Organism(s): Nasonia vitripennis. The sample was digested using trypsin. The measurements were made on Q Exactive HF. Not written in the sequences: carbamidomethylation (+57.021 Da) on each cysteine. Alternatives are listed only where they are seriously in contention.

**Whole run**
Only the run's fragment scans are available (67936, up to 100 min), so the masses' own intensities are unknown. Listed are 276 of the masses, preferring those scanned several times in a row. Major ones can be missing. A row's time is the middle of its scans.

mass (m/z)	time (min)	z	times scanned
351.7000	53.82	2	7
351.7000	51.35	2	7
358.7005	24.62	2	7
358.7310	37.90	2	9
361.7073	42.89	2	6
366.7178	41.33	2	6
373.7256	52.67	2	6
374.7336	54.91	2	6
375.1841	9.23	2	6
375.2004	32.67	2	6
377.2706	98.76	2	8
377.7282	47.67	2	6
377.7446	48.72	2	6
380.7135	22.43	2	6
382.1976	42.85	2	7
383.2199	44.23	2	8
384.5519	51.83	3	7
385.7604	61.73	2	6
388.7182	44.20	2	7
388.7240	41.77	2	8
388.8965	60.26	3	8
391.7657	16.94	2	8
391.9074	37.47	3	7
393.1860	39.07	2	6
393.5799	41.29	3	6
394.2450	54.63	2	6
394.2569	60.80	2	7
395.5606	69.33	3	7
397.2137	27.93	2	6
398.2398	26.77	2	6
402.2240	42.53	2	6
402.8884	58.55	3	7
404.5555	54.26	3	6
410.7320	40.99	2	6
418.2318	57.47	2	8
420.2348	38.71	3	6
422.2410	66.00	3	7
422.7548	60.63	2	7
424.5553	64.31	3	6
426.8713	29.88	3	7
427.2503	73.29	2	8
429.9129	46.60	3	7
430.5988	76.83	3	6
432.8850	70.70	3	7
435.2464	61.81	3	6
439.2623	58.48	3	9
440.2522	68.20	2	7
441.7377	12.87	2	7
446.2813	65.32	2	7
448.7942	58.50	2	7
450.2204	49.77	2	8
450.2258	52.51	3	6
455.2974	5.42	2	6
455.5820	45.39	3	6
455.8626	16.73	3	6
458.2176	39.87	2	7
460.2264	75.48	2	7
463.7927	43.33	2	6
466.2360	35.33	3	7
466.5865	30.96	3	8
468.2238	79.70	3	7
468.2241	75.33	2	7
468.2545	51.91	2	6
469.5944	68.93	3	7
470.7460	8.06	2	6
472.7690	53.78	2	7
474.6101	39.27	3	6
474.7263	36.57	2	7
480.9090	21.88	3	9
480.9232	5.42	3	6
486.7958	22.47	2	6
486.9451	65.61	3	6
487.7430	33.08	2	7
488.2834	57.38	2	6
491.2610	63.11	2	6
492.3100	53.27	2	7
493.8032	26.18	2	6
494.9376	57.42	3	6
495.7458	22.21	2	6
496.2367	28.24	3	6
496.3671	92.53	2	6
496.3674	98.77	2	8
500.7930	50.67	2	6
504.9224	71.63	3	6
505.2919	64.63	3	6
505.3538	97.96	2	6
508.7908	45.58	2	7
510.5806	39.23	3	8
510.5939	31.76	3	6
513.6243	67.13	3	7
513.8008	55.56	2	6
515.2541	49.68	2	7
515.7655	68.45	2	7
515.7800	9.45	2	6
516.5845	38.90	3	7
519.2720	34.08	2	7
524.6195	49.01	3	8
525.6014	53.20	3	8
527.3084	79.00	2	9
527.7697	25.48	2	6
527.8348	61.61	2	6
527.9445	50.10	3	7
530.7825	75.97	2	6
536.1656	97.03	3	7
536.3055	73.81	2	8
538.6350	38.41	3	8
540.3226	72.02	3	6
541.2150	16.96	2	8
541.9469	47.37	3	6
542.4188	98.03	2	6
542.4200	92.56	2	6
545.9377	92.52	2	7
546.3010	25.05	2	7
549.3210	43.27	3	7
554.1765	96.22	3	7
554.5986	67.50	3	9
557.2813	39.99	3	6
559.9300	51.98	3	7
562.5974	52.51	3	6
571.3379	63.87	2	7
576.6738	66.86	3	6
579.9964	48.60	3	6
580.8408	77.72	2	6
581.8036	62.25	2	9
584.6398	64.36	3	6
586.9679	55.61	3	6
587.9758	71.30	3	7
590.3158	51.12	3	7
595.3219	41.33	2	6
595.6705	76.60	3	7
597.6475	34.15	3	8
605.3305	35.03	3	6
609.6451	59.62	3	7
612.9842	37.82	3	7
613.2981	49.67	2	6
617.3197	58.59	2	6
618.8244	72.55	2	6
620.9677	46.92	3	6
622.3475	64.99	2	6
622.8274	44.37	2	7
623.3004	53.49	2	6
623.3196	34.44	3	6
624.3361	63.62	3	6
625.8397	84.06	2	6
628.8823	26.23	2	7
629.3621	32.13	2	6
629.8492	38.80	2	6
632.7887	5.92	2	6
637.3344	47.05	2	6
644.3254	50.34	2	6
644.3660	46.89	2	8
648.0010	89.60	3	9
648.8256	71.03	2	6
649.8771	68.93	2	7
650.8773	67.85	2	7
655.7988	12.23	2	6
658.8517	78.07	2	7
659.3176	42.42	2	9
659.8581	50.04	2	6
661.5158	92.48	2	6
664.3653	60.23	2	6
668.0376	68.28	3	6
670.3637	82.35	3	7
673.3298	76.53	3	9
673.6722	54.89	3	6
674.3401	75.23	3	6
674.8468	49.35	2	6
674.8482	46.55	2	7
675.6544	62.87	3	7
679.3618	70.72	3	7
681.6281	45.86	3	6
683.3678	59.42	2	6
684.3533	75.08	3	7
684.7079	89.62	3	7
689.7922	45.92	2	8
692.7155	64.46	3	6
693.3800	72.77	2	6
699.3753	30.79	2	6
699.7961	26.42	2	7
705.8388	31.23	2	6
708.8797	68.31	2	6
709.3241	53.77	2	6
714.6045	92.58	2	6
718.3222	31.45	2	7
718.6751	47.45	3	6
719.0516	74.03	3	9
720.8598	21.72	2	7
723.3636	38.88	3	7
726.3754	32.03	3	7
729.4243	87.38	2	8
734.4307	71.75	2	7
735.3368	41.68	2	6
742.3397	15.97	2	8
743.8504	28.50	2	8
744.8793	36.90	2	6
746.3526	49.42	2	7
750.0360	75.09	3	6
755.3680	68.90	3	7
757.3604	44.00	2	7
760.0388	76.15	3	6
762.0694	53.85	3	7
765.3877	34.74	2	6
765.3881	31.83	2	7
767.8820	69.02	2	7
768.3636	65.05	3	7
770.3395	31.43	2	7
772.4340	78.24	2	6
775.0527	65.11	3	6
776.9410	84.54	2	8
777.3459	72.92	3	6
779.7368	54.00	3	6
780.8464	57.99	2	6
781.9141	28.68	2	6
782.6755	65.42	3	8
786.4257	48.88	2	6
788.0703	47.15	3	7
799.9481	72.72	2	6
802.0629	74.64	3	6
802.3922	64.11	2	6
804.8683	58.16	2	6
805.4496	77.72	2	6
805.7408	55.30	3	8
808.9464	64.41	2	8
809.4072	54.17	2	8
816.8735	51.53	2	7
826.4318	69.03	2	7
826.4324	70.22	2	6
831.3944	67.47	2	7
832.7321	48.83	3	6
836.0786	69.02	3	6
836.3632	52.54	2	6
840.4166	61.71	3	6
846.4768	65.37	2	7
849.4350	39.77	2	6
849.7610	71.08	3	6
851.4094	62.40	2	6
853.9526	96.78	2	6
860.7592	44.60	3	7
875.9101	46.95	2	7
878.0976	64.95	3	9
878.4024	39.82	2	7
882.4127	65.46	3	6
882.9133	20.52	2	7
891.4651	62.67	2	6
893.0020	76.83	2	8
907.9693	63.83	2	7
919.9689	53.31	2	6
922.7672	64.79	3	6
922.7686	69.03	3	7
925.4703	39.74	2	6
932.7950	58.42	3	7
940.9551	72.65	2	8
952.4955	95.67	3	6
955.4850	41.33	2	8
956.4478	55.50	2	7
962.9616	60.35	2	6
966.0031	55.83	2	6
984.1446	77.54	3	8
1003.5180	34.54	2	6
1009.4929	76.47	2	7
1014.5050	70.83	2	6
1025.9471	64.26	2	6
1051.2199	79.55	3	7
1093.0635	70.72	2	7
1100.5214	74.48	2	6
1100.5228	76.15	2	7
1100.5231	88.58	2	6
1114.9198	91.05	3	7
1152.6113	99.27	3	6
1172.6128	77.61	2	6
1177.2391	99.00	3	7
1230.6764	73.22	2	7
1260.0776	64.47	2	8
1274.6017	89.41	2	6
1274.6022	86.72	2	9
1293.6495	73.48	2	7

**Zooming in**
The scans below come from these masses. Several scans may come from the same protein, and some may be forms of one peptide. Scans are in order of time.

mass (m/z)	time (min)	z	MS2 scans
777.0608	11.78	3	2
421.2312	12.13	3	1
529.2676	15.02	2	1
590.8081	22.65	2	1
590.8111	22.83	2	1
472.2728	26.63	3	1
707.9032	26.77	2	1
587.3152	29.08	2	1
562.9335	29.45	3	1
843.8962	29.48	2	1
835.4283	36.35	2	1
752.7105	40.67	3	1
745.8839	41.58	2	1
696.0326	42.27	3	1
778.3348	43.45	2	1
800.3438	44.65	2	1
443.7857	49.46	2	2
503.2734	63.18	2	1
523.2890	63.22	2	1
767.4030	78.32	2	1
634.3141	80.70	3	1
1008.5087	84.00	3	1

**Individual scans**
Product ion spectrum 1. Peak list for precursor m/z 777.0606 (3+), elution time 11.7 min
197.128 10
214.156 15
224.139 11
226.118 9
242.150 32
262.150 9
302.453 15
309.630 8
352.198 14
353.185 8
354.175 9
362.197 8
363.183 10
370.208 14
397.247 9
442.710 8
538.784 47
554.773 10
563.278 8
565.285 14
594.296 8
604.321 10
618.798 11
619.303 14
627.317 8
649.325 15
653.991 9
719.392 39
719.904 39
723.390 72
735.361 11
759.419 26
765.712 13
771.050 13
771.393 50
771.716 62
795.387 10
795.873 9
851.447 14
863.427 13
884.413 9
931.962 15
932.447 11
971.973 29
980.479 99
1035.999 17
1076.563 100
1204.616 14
Best match: QLQPHQQHQQPQQPQHVSR (confidence 99%)
Fragment matches:
- a_2, 214.156
- b_2-H2O, 224.139
- QP internal, 226.118
- b_2, 242.150
- y_2, 262.150
- b_3-H2O, 352.198
- b_3-NH3, 353.185
- QQP internal, 354.175
- y_6²⁺, 362.197
- b_3, 370.208
- y_9²⁺, 538.784
- b_9-NH3²⁺, 554.773
- b_9²⁺, 563.278
- y_10-NH3²⁺, 594.296
- b_5, 604.321
- b_10-NH3²⁺, 618.798
- b_10-NH3²⁺+i, 619.303
- b_10²⁺, 627.317
- y_16³⁺, 653.991
- y_6, 723.390
- y_12²⁺, 735.361
- parent-H2O³⁺, 771.050
- parent-NH3³⁺, 771.393
- b_13-NH3²⁺, 795.387
- y_7, 851.447
- y_14²⁺, 863.427
- y_15²⁺, 931.962
- y_16-NH3²⁺, 971.973
- y_16²⁺, 980.479
- y_17-NH3²⁺, 1035.999
- y_9, 1076.563
- y_10, 1204.616

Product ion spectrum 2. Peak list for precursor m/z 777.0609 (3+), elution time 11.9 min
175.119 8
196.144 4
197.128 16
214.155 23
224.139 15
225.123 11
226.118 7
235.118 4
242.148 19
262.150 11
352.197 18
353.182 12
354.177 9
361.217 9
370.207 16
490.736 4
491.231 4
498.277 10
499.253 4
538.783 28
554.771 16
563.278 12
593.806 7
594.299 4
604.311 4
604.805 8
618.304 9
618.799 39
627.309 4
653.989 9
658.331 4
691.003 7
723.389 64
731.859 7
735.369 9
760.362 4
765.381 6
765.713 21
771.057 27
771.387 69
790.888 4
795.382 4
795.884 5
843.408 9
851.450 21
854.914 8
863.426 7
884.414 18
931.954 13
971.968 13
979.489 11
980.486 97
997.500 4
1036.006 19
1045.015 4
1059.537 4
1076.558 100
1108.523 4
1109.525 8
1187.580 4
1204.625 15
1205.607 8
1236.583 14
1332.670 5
The same precursor as scan 1 and at about the same time. The peaks in common include scan 1's y_9, y_9²⁺, y_10, y_12²⁺, y_14²⁺, y_15²⁺, y_16²⁺ and y_16³⁺.
Best match: QLQPHQQHQQPQQPQHVSR (confidence 99%)
Fragment matches:
- y_1, 175.119
- a_2, 214.155
- b_2-H2O, 224.139
- b_2-NH3, 225.123
- QP internal, 226.118
- PH internal, 235.118
- b_2, 242.148
- y_2, 262.150
- b_3-H2O, 352.197
- b_3-NH3, 353.182
- QQP internal, 354.177
- y_3, 361.217
- b_3, 370.207
- b_8-NH3²⁺, 490.736
- QPHQ internal, 491.231
- y_4, 498.277
- b_8²⁺, 499.253
- y_9²⁺, 538.783
- b_9-NH3²⁺, 554.771
- b_9²⁺, 563.278
- y_10-H2O²⁺, 593.806
- y_10-NH3²⁺, 594.299
- b_5, 604.311
- b_10-H2O²⁺, 618.304
- b_10-NH3²⁺, 618.799
- b_10²⁺, 627.309
- y_16³⁺, 653.989
- y_11-NH3²⁺, 658.331
- y_6, 723.389
- y_12²⁺, 735.369
- parent-H2O³⁺, 771.057
- parent-NH3³⁺, 771.387
- y_13-NH3²⁺, 790.888
- b_13-NH3²⁺, 795.382
- b_13-NH3²⁺+i, 795.884
- b_7-NH3, 843.408
- y_7, 851.450
- y_14-NH3²⁺, 854.914
- y_14²⁺, 863.426
- y_15²⁺, 931.954
- y_16-NH3²⁺, 971.968
- y_8, 979.489
- y_16²⁺, 980.486
- b_8, 997.500
- y_17-NH3²⁺, 1036.006
- y_9-NH3, 1059.537
- y_9, 1076.558
- b_9-NH3, 1108.523
- y_10-NH3, 1187.580
- y_10, 1204.625
- b_10-NH3, 1236.583
- y_11, 1332.670

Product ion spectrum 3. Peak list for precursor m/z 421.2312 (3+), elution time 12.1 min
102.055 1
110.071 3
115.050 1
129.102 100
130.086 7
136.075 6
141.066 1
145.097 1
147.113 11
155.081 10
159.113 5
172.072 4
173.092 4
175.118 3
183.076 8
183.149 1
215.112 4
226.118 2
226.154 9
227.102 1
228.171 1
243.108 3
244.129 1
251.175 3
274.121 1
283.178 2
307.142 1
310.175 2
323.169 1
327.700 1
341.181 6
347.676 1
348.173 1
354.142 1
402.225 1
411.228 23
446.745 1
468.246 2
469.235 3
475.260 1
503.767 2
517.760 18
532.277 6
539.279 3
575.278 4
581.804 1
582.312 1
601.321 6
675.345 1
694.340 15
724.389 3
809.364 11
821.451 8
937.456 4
Best match: VKPKDPESAYK (confidence 99%)
Fragment matches:
- immonium E, 102.055
- y_1-H2O, 129.102
- y_1-NH3, 130.086
- immonium Y, 136.075
- y_1, 147.113
- b_2, 228.171
- y_2, 310.175
- PKD internal, 341.181
- y_6²⁺, 347.676
- y_4, 468.246
- y_8²⁺, 469.235
- y_9²⁺, 517.760
- y_10²⁺, 581.804
- y_6, 694.340
- y_7, 809.364
- y_8, 937.456

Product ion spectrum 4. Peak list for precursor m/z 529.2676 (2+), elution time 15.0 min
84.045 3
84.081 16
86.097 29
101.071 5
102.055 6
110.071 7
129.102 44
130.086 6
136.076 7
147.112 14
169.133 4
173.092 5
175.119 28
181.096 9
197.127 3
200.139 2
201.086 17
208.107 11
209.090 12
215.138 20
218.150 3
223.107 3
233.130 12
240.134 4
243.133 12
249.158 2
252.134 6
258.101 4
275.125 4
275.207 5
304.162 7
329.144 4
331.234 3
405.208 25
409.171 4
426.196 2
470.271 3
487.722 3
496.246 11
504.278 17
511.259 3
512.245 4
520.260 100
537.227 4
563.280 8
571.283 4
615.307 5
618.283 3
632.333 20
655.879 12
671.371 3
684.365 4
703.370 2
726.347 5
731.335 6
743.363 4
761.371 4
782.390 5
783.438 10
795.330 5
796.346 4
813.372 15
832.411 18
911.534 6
Best match: QPAEQVTER (confidence 99%)
Fragment matches:
- immonium E-H2O, 84.045
- a_1, 101.071
- immonium E, 102.055
- AE-CO internal, 173.092
- y_1, 175.119
- AE internal, 201.086
- b_2-H2O, 208.107
- b_2-NH3, 209.090
- y_2, 304.162
- AEQ internal, 329.144
- y_3, 405.208
- b_4-NH3, 409.171
- b_4, 426.196
- y_4, 504.278
- parent-H2O²⁺, 520.260
- b_5-NH3, 537.227
- y_5-NH3, 615.307
- y_5, 632.333
- y_6-H2O, 743.363
- y_6, 761.371
- y_7, 832.411

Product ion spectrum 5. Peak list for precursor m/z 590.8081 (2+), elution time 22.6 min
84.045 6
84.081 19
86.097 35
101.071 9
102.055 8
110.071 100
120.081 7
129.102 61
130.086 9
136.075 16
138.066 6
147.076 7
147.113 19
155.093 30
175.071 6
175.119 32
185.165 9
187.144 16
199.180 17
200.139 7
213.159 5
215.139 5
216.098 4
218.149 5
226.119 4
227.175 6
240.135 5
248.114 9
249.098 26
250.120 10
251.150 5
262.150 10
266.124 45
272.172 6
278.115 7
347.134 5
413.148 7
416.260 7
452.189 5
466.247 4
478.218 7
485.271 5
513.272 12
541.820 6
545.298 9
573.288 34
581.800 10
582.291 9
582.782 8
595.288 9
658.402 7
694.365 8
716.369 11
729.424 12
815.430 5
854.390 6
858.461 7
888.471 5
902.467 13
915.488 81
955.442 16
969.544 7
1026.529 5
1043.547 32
Best match: HQGEALEQIR (confidence 99%)
Fragment matches:
- immonium E-H2O, 84.045
- immonium L/I, 86.097
- immonium Q, 101.071
- immonium E, 102.055
- immonium H, 110.071
- y_1, 175.119
- b_2-H2O, 248.114
- b_2-NH3, 249.098
- b_2, 266.124
- y_3, 416.260
- b_4, 452.189
- y_9-H2O²⁺, 513.272
- y_4, 545.298
- parent-H2O²⁺, 581.800
- parent-NH3²⁺, 582.291
- y_6, 729.424
- y_7, 858.461
- y_8, 915.488
- y_9, 1043.547
Likely interfering peptide: LITCVEGHPR [z=2] - b_2 227.175, y_2 272.172, y_4 466.247, y_6 694.365, y_7 854.390, y_8 955.442

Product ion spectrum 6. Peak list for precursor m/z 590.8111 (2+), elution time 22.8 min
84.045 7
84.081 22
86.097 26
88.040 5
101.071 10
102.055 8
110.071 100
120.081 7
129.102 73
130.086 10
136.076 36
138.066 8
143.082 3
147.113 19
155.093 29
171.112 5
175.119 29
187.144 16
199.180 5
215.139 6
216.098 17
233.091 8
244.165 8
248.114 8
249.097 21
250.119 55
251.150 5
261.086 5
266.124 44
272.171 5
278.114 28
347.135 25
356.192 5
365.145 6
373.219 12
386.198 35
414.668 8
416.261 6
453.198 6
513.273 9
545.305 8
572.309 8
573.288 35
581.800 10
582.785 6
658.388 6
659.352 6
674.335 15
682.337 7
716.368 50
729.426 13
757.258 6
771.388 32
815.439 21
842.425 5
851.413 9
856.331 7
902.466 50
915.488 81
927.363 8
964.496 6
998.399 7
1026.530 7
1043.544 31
Same precursor as scan 5 and at about the same time. The peaks in common include scan 5's b_2, y_1, y_3, y_4, y_6, y_8 and y_9.
Best match: HQGEALEQIR (confidence 90%)
Fragment matches:
- immonium E-H2O, 84.045
- immonium L/I, 86.097
- immonium Q, 101.071
- immonium E, 102.055
- immonium H, 110.071
- y_1, 175.119
- b_2-H2O, 248.114
- b_2-NH3, 249.097
- b_2, 266.124
- y_3, 416.261
- y_9-H2O²⁺, 513.273
- y_4, 545.305
- parent-H2O²⁺, 581.800
- y_5, 658.388
- y_6, 729.426
- y_8, 915.488
- y_9-NH3, 1026.530
- y_9, 1043.544

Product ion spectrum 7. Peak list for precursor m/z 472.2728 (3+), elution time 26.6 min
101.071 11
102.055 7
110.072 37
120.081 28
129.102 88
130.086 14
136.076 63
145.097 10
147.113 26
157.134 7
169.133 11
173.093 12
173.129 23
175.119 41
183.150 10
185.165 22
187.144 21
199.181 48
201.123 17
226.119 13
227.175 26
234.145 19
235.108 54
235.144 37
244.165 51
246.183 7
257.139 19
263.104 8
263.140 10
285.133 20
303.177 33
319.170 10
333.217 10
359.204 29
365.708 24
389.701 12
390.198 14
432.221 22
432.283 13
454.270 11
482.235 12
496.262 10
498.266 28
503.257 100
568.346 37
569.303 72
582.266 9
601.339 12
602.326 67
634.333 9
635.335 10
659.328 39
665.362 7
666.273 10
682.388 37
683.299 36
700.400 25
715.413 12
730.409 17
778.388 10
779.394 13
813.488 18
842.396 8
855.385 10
Best match: LKSQATALVAEQR (confidence 99%)
Fragment matches:
- immonium Q, 101.071
- immonium E, 102.055
- y_1, 175.119
- y_2, 303.177
- y_3, 432.221
- y_4, 503.257
- y_5, 602.326
- b_7-H2O, 682.388
- b_7, 700.400
- y_6, 715.413
- b_8, 813.488

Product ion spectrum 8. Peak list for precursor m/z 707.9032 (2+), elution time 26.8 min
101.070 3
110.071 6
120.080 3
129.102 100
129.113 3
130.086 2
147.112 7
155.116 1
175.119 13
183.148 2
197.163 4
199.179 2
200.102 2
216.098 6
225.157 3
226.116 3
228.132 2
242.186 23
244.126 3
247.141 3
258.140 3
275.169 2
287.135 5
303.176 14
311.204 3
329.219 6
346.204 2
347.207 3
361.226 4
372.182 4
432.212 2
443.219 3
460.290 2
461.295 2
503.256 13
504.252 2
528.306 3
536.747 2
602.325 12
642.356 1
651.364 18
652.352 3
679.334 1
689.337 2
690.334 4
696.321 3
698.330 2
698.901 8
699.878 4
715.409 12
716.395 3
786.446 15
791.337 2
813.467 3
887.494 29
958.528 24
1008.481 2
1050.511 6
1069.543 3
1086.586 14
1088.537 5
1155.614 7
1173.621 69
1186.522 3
The same neutral mass as scan 7, at another charge and at about the same time. Shared peaks include scan 7's y_1, y_2, y_4, y_5 and y_6.
Best match: LKSQATALVAEQR (confidence 99%)
Fragment matches:
- immonium Q, 101.070
- immonium R, 129.113
- y_1, 175.119
- QA internal, 200.102
- SQ internal, 216.098
- b_2-NH3, 225.157
- ATA-H2O internal, 226.116
- b_2, 242.186
- ATA internal, 244.126
- SQA internal, 287.135
- y_2, 303.176
- b_3-H2O, 311.204
- b_3, 329.219
- y_4, 503.256
- y_5, 602.325
- y_12-H2O²⁺, 642.356
- y_12²⁺, 651.364
- parent-H2O²⁺, 698.901
- y_6, 715.409
- y_7, 786.446
- y_8, 887.494
- y_9, 958.528
- y_10, 1086.586
- y_11-H2O, 1155.614
- y_11, 1173.621

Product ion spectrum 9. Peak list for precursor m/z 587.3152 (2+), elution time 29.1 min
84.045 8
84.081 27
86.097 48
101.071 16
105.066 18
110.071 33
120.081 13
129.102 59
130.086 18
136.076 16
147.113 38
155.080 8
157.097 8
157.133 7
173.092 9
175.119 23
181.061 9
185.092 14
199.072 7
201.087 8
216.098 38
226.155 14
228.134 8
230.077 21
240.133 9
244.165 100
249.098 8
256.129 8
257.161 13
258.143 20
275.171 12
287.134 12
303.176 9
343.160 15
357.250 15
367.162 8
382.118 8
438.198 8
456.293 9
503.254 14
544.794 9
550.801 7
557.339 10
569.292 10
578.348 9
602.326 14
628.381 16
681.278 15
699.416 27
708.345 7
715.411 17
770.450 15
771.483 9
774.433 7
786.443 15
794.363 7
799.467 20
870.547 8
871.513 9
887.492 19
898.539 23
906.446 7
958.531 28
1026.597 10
Relative to scan 8, the neutral mass is about 241.18 Da lighter. Recurring here: scan 8's y_1, y_2, y_4, y_5, y_6, y_7, y_8 and y_9.
Best match: SQATALVAEQR (confidence 99%)
Fragment matches:
- immonium E-H2O, 84.045
- immonium L/I, 86.097
- immonium Q, 101.071
- y_1, 175.119
- b_2-NH3, 199.072
- b_2, 216.098
- b_3, 287.134
- y_2, 303.176
- y_4, 503.254
- y_5, 602.326
- y_6, 715.411
- y_7, 786.443
- y_8, 887.492
- y_9, 958.531

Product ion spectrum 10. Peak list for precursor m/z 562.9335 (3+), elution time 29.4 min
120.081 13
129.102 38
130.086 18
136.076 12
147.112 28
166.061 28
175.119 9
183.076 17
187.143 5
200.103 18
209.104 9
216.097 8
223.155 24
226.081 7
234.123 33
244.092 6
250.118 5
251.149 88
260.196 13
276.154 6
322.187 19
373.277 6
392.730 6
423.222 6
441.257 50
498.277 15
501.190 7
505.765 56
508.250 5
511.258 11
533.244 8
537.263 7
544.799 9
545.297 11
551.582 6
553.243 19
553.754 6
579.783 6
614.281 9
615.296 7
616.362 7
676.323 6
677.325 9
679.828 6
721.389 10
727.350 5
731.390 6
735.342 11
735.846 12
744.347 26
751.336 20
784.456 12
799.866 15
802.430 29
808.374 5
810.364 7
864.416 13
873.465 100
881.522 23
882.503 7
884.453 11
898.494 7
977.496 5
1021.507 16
Best match: AQEEAHHYALNFEK (confidence 99%)
Fragment matches:
- immonium F, 120.081
- y_1-H2O, 129.102
- y_1-NH3, 130.086
- immonium Y, 136.076
- y_1, 147.112
- b_2-NH3, 183.076
- b_2, 200.103
- y_2, 276.154
- y_3, 423.222
- y_8²⁺, 511.258
- y_4, 537.263
- y_9²⁺, 579.783
- y_10²⁺, 615.296
- y_11²⁺, 679.828
- y_6, 721.389
- y_12-H2O²⁺, 735.342
- y_12-H2O²⁺+i, 735.846
- y_12²⁺, 744.347
- y_13-NH3²⁺, 799.866
- y_13²⁺, 808.374
- y_7, 884.453
- y_8, 1021.507
Likely interfering peptide: LHAADQDILK [z=2] - b_2 251.149, y_2 260.196, b_3 322.187, y_3 373.277, b_5 508.250, y_5 616.362, y_6 731.390, b_7 751.336, y_7 802.430, b_8 864.416, y_8 873.465, b_9 977.496

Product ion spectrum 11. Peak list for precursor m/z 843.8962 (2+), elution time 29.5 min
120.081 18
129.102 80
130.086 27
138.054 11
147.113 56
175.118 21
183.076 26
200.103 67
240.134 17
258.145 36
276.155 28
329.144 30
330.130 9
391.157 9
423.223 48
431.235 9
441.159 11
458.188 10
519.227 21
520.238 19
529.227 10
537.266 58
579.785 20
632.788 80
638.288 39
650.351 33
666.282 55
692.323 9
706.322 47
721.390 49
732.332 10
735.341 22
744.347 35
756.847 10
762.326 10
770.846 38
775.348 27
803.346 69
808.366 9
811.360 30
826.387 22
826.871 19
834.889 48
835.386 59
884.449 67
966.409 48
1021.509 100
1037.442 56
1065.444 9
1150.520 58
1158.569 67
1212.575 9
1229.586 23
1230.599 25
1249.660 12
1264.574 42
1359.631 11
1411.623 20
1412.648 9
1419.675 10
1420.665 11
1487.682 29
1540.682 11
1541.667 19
The same neutral mass as scan 10, at another charge and at about the same time. The peaks in common include that scan's y_3, y_4, y_6, y_7, y_8, y_9²⁺, y_12²⁺ and y_13²⁺.
Best match: AQEEAHHYALNFEK (confidence 99%)
Fragment matches:
- immonium F, 120.081
- y_1-H2O, 129.102
- y_1-NH3, 130.086
- y_1, 147.113
- b_2-NH3, 183.076
- b_2, 200.103
- y_2-H2O, 258.145
- y_2, 276.155
- b_3, 329.144
- EEA internal, 330.130
- y_3, 423.223
- b_4-NH3, 441.159
- b_4, 458.188
- b_9²⁺, 519.227
- y_4-NH3, 520.238
- b_5, 529.227
- y_4, 537.266
- y_9²⁺, 579.785
- b_11²⁺, 632.788
- a_6, 638.288
- y_5, 650.351
- b_6, 666.282
- b_12²⁺, 706.322
- y_6, 721.390
- y_12-H2O²⁺, 735.341
- y_12²⁺, 744.347
- b_13-NH3²⁺, 762.326
- b_13²⁺, 770.846
- a_7, 775.348
- b_7, 803.346
- y_13²⁺, 808.366
- parent-H2O²⁺, 834.889
- parent-NH3²⁺, 835.386
- y_7, 884.449
- b_8, 966.409
- y_8, 1021.509
- b_9, 1037.442
- b_10, 1150.520
- y_9, 1158.569
- y_10-NH3, 1212.575
- b_11, 1264.574
- b_12, 1411.623
- y_12, 1487.682
- b_13, 1540.682

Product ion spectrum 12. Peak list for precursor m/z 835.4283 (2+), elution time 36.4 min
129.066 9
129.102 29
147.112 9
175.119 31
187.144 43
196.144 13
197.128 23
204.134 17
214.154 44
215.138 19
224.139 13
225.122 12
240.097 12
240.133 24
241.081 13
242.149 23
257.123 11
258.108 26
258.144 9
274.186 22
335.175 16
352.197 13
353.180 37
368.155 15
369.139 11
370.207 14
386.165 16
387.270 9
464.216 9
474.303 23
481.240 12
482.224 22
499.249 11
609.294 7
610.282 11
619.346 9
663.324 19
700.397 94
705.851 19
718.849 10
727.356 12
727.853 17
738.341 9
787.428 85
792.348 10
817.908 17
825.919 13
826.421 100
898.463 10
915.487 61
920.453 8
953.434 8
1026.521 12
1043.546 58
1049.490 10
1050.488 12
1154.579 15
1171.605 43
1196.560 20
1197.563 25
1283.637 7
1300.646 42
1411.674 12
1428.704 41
Best match: QIQEQQQSPESIVR (confidence 99%)
Fragment matches:
- y_1, 175.119
- a_2, 214.154
- b_2-H2O, 224.139
- b_2-NH3, 225.122
- QE-H2O internal, 240.097
- b_2, 242.149
- QQ internal, 257.123
- QE internal, 258.108
- y_2, 274.186
- b_3-H2O, 352.197
- b_3-NH3, 353.180
- QEQ-H2O internal, 368.155
- b_3, 370.207
- QEQ internal, 386.165
- y_3, 387.270
- y_4, 474.303
- b_4-H2O, 481.240
- b_4-NH3, 482.224
- b_4, 499.249
- b_5-H2O, 609.294
- b_5-NH3, 610.282
- y_6, 700.397
- y_12-H2O²⁺, 705.851
- b_6-NH3, 738.341
- y_7, 787.428
- parent-H2O²⁺, 826.421
- y_8-NH3, 898.463
- y_8, 915.487
- b_8-NH3, 953.434
- y_9-NH3, 1026.521
- y_9, 1043.546
- b_9-H2O, 1049.490
- b_9-NH3, 1050.488
- y_10-NH3, 1154.579
- y_10, 1171.605
- b_10, 1196.560
- b_10+i, 1197.563
- y_11, 1300.646
- y_12-NH3, 1411.674
- y_12, 1428.704
Likely interfering peptide: TIEKFEKEAQEMGK [z=2] - y_1 147.112, y_2 204.134, b_2 215.138, y_3 335.175, y_4 464.216, b_5 619.346, y_8 920.453

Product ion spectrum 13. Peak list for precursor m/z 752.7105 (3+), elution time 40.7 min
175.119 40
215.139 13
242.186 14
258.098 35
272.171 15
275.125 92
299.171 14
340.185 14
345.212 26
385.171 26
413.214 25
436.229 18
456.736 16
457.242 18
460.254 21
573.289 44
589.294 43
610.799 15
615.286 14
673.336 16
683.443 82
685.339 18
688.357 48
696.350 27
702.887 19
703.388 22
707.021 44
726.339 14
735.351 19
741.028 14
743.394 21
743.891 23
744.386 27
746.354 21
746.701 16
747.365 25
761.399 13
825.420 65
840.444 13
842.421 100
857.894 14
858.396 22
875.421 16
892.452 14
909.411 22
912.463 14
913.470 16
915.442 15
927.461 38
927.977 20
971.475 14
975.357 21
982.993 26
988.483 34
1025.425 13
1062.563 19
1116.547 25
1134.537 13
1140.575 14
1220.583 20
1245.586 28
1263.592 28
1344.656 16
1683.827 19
Best match: HHQGIPLEVEQYHVETSPR (confidence 99%)
Fragment matches:
- y_1, 175.119
- y_2, 272.171
- b_2, 275.125
- QGI internal, 299.171
- PLE internal, 340.185
- b_3-H2O, 385.171
- y_7²⁺, 413.214
- HQGI internal, 436.229
- b_8²⁺, 456.736
- b_8²⁺+i, 457.242
- y_4, 460.254
- b_5, 573.289
- y_5, 589.294
- y_6, 688.357
- PLEVEQ internal, 696.350
- y_18³⁺, 707.021
- parent-H2O³⁺, 746.701
- y_7, 825.420
- y_14²⁺, 842.421
- b_8, 912.463
- b_8+i, 913.470
- y_16²⁺, 927.461
- y_17-NH3²⁺, 982.993
- y_8, 988.483
- y_9, 1116.547
- b_10, 1140.575
- y_10, 1245.586
- y_11, 1344.656
- y_14, 1683.827

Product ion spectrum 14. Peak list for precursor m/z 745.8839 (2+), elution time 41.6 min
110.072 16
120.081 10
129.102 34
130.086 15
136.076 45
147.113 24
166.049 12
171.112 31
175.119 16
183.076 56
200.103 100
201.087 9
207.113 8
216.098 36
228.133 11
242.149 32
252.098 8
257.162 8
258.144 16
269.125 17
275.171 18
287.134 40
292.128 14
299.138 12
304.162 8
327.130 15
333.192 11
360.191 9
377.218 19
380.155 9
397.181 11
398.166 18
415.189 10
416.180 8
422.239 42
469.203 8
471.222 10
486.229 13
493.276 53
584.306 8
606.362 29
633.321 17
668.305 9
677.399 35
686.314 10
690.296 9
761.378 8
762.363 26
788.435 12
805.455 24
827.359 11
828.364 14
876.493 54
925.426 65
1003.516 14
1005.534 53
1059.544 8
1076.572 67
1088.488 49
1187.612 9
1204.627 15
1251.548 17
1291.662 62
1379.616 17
Best match: AQSQAEAQALAFQK (confidence 99%)
Fragment matches:
- immonium F, 120.081
- y_1-H2O, 129.102
- y_1-NH3, 130.086
- y_1, 147.113
- b_2-NH3, 183.076
- b_2, 200.103
- AE internal, 201.087
- QS internal, 216.098
- y_2-H2O, 257.162
- y_2-NH3, 258.144
- b_3-H2O, 269.125
- y_2, 275.171
- b_3, 287.134
- b_4-H2O, 397.181
- b_4-NH3, 398.166
- b_4, 415.189
- SQAE internal, 416.180
- y_3, 422.239
- b_5-NH3, 469.203
- b_5, 486.229
- y_4, 493.276
- y_5, 606.362
- b_7-H2O, 668.305
- y_6, 677.399
- b_7, 686.314
- y_7-NH3, 788.435
- y_7, 805.455
- y_8, 876.493
- y_9, 1005.534
- y_10-NH3, 1059.544
- y_10, 1076.572
- y_11-NH3, 1187.612
- y_11, 1204.627
- y_12, 1291.662
Likely interfering peptide: IGAYYYETNAEAK [z=2] - b_2 171.112, b_3 242.149, y_6 633.321, y_7 762.363, y_8 925.426, y_9 1088.488, y_10 1251.548, y_12 1379.616

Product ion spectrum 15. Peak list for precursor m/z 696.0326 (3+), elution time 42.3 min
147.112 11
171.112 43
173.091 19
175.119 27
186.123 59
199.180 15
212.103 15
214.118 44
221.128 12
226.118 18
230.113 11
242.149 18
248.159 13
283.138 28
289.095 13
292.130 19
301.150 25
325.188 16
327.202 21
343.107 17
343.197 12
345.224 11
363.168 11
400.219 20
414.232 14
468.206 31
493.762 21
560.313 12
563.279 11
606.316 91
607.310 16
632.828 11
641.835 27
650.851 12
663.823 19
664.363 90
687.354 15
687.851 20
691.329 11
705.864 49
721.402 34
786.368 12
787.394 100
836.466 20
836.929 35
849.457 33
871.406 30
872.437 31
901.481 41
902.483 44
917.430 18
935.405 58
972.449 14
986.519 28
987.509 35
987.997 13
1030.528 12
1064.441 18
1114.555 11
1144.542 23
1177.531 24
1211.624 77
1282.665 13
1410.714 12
Best match: IGATAVYGAAPQHQGQYVVR (confidence 99%)
Fragment matches:
- b_2, 171.112
- AT internal, 173.091
- y_1, 175.119
- GAT-H2O internal, 212.103
- PQ internal, 226.118
- GAT internal, 230.113
- b_3, 242.149
- QY internal, 292.130
- GATA internal, 301.150
- b_4-H2O, 325.188
- b_4, 343.197
- YGAA internal, 363.168
- b_5, 414.232
- y_8²⁺, 493.762
- y_10²⁺, 606.316
- y_11²⁺, 641.835
- y_13²⁺, 705.864
- y_6, 721.402
- y_14²⁺, 787.394
- y_15²⁺, 836.929
- y_7, 849.457
- y_8, 986.519
- y_10, 1211.624
- y_11, 1282.665
- y_13, 1410.714

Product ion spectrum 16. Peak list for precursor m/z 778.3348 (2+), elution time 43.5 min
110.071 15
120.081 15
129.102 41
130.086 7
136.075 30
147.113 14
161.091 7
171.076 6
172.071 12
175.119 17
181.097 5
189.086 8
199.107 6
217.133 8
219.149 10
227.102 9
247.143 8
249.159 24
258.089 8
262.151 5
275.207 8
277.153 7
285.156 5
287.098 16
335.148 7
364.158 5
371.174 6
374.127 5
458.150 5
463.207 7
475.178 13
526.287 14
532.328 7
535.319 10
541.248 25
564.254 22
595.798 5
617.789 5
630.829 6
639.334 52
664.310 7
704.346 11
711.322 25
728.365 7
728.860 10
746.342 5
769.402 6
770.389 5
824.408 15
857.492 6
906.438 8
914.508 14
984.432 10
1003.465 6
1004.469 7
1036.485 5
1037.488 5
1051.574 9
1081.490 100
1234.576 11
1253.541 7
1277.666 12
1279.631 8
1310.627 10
Best match: TSNGDPCLFTQCR (confidence 99%)
Fragment matches:
- immonium F, 120.081
- a_2, 161.091
- b_2-H2O, 171.076
- y_1, 175.119
- b_2, 189.086
- NGD internal, 287.098
- y_2, 335.148
- PCL internal, 371.174
- SNGD internal, 374.127
- b_5-NH3, 458.150
- y_3, 463.207
- b_5, 475.178
- y_8²⁺, 541.248
- y_4, 564.254
- y_5, 711.322
- y_6, 824.408
- y_7, 984.432
- y_8, 1081.490
- y_10, 1253.541

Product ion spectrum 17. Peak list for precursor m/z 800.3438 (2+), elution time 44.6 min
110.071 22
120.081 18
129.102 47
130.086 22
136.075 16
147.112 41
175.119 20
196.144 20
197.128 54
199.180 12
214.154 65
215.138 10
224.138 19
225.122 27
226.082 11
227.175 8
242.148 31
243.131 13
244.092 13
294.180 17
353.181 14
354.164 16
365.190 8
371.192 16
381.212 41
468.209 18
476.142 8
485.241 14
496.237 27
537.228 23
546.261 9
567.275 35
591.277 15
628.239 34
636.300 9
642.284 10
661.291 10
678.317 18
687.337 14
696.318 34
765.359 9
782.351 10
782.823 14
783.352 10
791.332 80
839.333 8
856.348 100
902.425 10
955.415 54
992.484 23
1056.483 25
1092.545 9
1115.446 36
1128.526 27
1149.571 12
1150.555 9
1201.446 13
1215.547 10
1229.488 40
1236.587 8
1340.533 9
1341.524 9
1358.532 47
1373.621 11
Best match: QLENCVCEADSFK (confidence 99%)
Fragment matches:
- immonium F, 120.081
- y_1-H2O, 129.102
- y_1-NH3, 130.086
- y_1, 147.112
- a_2, 214.154
- LE-CO internal, 215.138
- b_2-H2O, 224.138
- b_2-NH3, 225.122
- EN-H2O internal, 226.082
- b_2, 242.148
- LE internal, 243.131
- EN internal, 244.092
- y_2, 294.180
- b_3-H2O, 353.181
- b_3-NH3, 354.164
- b_3, 371.192
- y_3, 381.212
- b_4-NH3, 468.209
- CEAD internal, 476.142
- y_4, 496.237
- y_5, 567.275
- b_5-NH3, 628.239
- y_6, 696.318
- parent-H2O²⁺, 791.332
- y_7, 856.348
- y_8, 955.415
- y_9, 1115.446
- y_10, 1229.488
- y_11, 1358.532

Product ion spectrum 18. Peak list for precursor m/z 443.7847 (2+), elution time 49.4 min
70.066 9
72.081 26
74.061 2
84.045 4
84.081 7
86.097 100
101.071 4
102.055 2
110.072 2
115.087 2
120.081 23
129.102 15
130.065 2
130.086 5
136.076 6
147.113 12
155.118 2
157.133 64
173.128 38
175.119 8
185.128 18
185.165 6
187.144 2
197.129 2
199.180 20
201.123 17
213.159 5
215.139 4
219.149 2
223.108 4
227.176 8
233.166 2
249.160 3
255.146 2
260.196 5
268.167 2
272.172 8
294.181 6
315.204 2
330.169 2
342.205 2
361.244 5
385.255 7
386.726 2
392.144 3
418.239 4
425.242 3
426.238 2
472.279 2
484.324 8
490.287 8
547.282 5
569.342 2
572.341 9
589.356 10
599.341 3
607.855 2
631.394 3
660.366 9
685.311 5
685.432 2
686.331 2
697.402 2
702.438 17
Best match: AILVETLK (confidence 99%)
Fragment matches:
- immonium V, 72.081
- immonium T, 74.061
- immonium E-H2O, 84.045
- immonium K-NH3, 84.081
- immonium L/I, 86.097
- immonium E, 102.055
- y_1-H2O, 129.102
- y_1-NH3, 130.086
- y_1, 147.113
- a_2, 157.133
- b_2, 185.128
- LV-CO internal, 185.165
- TL-CO internal, 187.144
- TL-H2O internal, 197.129
- LV internal, 213.159
- TL internal, 215.139
- y_2, 260.196
- LVE internal, 342.205
- y_3, 361.244
- y_4-H2O, 472.279
- y_4, 490.287
- y_5, 589.356
- y_6, 702.438
Likely interfering peptide: ILRGEQFVIPR [z=3] - y_1 175.119, b_2 227.176, y_2 272.172, y_3 385.255, y_4 484.324, b_5 569.342, y_5 631.394, b_6 697.402

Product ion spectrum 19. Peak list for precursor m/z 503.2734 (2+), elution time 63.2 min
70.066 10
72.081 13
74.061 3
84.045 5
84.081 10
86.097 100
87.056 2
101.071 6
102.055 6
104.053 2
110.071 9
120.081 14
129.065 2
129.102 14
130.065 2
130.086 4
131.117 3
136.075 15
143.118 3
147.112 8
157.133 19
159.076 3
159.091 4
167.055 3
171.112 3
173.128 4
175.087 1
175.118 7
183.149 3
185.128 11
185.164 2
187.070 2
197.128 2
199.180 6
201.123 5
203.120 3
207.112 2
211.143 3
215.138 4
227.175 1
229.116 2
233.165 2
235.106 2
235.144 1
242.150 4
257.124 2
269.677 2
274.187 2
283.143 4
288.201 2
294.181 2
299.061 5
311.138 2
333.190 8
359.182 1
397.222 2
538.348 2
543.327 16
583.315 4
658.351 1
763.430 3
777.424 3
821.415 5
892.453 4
Best match: IAYDPLWK (confidence 99%)
Fragment matches:
- immonium P, 70.066
- immonium K-NH3, 84.081
- immonium L/I, 86.097
- y_1-H2O, 129.102
- y_1-NH3, 130.086
- immonium Y, 136.075
- y_1, 147.112
- a_2, 157.133
- immonium W, 159.091
- PL-CO internal, 183.149
- b_2, 185.128
- AY-CO internal, 207.112
- PL internal, 211.143
- AY internal, 235.106
- y_2, 333.190
- PLW internal, 397.222
- y_4, 543.327
- y_5, 658.351
- y_6, 821.415
- y_7, 892.453

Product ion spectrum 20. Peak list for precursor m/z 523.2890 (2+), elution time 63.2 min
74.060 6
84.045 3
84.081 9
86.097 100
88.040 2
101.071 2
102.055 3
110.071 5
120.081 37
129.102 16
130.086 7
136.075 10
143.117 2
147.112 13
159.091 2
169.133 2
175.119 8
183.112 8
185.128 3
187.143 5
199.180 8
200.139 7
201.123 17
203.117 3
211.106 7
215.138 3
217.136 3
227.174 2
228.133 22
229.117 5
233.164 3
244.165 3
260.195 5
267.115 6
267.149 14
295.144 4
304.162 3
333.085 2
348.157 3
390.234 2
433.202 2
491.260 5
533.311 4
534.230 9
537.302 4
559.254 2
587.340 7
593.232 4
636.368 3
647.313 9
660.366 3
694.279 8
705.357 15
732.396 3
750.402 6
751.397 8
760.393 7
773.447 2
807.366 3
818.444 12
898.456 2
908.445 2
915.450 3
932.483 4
Best match: LNLGDCLLK (confidence 99%)
Fragment matches:
- immonium K-NH3, 84.081
- immonium L/I, 86.097
- immonium D, 88.040
- y_1-H2O, 129.102
- y_1-NH3, 130.086
- y_1, 147.112
- LL-CO internal, 199.180
- a_2, 200.139
- b_2-NH3, 211.106
- LL internal, 227.174
- b_2, 228.133
- y_2, 260.195
- GDC internal, 333.085
- y_4, 533.311
- y_6, 705.357
- y_7, 818.444
- y_8-NH3, 915.450
- y_8, 932.483
Likely interfering peptide: M(ox)FDVFGSVK [z=2] - y_4 390.234, y_5 537.302, y_6 636.368, y_7 751.397

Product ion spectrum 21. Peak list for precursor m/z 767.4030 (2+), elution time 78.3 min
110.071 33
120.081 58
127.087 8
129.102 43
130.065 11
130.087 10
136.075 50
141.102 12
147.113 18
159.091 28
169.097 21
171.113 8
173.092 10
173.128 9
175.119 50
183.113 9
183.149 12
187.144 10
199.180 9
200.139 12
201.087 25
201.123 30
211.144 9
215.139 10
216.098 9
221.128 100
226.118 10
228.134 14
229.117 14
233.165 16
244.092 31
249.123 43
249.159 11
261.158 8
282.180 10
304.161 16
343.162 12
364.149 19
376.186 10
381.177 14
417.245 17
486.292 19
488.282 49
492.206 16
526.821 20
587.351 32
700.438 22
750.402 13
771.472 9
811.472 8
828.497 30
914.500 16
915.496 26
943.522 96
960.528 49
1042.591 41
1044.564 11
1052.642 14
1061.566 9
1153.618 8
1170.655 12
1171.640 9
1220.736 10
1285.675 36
Best match: TFDQVDQLVALER (confidence 90%)
Fragment matches:
- immonium F, 120.081
- VA internal, 171.113
- y_1, 175.119
- QV-CO internal, 200.139
- DQ-CO internal, 216.098
- a_2, 221.128
- QV internal, 228.134
- DQ internal, 244.092
- b_2, 249.123
- y_2, 304.161
- DQV internal, 343.162
- b_3, 364.149
- y_3, 417.245
- y_4, 488.282
- b_4, 492.206
- y_5, 587.351
- y_6, 700.438
- y_7-NH3, 811.472
- y_7, 828.497
- y_8, 943.522
- y_9, 1042.591
- y_10-NH3, 1153.618
- y_10, 1170.655
- y_11, 1285.675

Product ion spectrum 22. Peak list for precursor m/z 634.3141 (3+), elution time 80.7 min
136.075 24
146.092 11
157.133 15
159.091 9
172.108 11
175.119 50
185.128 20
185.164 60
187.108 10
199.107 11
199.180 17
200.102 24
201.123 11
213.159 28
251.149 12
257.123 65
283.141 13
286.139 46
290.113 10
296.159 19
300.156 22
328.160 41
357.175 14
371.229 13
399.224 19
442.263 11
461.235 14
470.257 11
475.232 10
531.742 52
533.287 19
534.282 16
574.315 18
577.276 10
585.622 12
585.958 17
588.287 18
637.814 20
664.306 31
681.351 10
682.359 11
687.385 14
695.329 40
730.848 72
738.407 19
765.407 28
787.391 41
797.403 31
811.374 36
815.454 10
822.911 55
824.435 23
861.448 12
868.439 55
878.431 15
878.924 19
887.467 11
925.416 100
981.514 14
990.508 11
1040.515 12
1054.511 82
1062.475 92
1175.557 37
Best match: GAQALADVLHNFSCLER (confidence 99%)
Fragment matches:
- AL-CO internal, 157.133
- AQ-CO internal, 172.108
- y_1, 175.119
- AL internal, 185.128
- VL-CO internal, 185.164
- AQ internal, 200.102
- VL internal, 213.159
- LH internal, 251.149
- b_3, 257.123
- LAD internal, 300.156
- b_4, 328.160
- y_8²⁺, 531.742
- y_4, 577.276
- y_9²⁺, 588.287
- y_10²⁺, 637.814
- y_5, 664.306
- y_11²⁺, 695.329
- y_12²⁺, 730.848
- y_13²⁺, 787.391
- y_6, 811.374
- y_14²⁺, 822.911
- y_15-NH3²⁺, 878.431
- y_7, 925.416
- y_8, 1062.475
- y_9, 1175.557
Likely interfering peptide: GDLIAYIESASK [z=2] - b_3 286.139, b_4 399.224, b_5 470.257, y_7 797.403, y_8 868.439

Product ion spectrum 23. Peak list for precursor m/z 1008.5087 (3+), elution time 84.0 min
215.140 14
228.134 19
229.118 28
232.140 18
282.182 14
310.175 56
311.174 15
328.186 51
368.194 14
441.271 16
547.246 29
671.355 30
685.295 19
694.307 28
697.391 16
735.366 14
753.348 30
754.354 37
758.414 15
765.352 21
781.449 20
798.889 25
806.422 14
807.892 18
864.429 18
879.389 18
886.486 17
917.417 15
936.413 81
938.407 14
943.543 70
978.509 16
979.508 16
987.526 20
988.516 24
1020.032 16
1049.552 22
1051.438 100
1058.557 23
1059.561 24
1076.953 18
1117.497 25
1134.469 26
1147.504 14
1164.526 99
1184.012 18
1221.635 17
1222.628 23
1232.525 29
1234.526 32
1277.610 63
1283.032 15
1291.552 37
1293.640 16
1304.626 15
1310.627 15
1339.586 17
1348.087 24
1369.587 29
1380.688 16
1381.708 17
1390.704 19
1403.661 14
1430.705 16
Best match: GAGSIADAMADKTQLTTLILDGNAFGEEGR via the M+1 peak (confidence 90%)
Fragment matches:
- y_2, 232.140
- b_5-H2O, 368.194
- y_5, 547.246
- y_6, 694.307
- y_7, 765.352
- b_17-H2O²⁺, 807.892
- b_18-H2O²⁺, 864.429
- y_8, 879.389
- y_9, 936.413
- y_10, 1051.438
- y_11-NH3, 1147.504
- y_11, 1164.526
- y_12, 1277.610
- y_25-NH3²⁺, 1310.627
- y_13, 1390.704
- b_15, 1430.705

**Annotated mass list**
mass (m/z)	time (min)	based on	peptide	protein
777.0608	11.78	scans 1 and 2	QLQPHQQHQQPQQPQHVSR	Uncharacterized protein (A0A7M7Q7Y4)
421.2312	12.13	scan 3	VKPKDPESAYK	Uncharacterized protein (A0A7M7Q7Y4)
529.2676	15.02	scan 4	QPAEQVTER	Ran-GTPase activating protein 1 C-terminal domain-containing protein (A0A7M7HD47)
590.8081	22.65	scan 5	HQGEALEQIR	Uncharacterized protein (A0A7M7Q7Y4)
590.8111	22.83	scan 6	HQGEALEQIR	Uncharacterized protein (A0A7M7Q7Y4)
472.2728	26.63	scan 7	LKSQATALVAEQR	Uncharacterized protein (A0A7M7Q7Y4)
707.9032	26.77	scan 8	LKSQATALVAEQR	Uncharacterized protein (A0A7M7Q7Y4)
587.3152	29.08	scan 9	SQATALVAEQR	Uncharacterized protein (A0A7M7Q7Y4)
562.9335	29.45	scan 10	AQEEAHHYALNFEK	Uncharacterized protein (A0A7M7Q7Y4)
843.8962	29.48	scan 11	AQEEAHHYALNFEK	Uncharacterized protein (A0A7M7Q7Y4)
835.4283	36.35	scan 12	QIQEQQQSPESIVR	Uncharacterized protein (A0A7M7Q7Y4)
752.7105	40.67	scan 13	HHQGIPLEVEQYHVETSPR	Uncharacterized protein (A0A7M7Q7Y4)
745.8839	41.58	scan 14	AQSQAEAQALAFQK	Uncharacterized protein (A0A7M7Q7Y4)
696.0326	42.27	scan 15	IGATAVYGAAPQHQGQYVVR	Uncharacterized protein (A0A7M7Q7Y4)
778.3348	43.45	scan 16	TSNGDPCLFTQCR	Choline transporter-like protein (A0A7M7G8A4)
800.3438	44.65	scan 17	QLENCVCEADSFK	Choline transporter-like protein (A0A7M7G8A4)
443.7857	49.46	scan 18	AILVETLK	Ran-GTPase activating protein 1 C-terminal domain-containing protein (A0A7M7HD47)
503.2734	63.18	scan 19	IAYDPLWK	Choline transporter-like protein (A0A7M7G8A4)
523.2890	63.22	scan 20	LNLGDCLLK	Ran-GTPase activating protein 1 C-terminal domain-containing protein (A0A7M7HD47)
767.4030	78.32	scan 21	TFDQVDQLVALER	Choline transporter-like protein (A0A7M7G8A4)
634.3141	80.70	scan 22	GAQALADVLHNFSCLER	Ran-GTPase activating protein 1 C-terminal domain-containing protein (A0A7M7HD47)
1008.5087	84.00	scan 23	GAGSIADAMADKTQLTTLILDGNAFGEEGR via the M+1 peak	Ran-GTPase activating protein 1 C-terminal domain-containing protein (A0A7M7HD47)

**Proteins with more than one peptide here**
- Scans 1, 2, 3, 5, 6, 7, 8, 9, 10, 11, 12, 13, 14 and 15: 10 peptides of Uncharacterized protein (A0A7M7Q7Y4). These scans cover residues 73-92, 116-134, 159-177, 244-271, 280-289, 319-329, 332-344 and 372-385 of its 569 residues.
- Scans 4, 18, 20, 22 and 23: 5 peptides of Ran-GTPase activating protein 1 C-terminal domain-containing protein (100122043, A0A7M7HD47). These scans cover residues 256-281, 315-352 and 476-484 of its 587 residues.
- Scans 16, 17, 19 and 21: 4 peptides of Choline transporter-like protein (100123395, A0A7M7G8A4). These scans cover residues 12-19, 142-154, 360-372 and 390-402 of its 662 residues.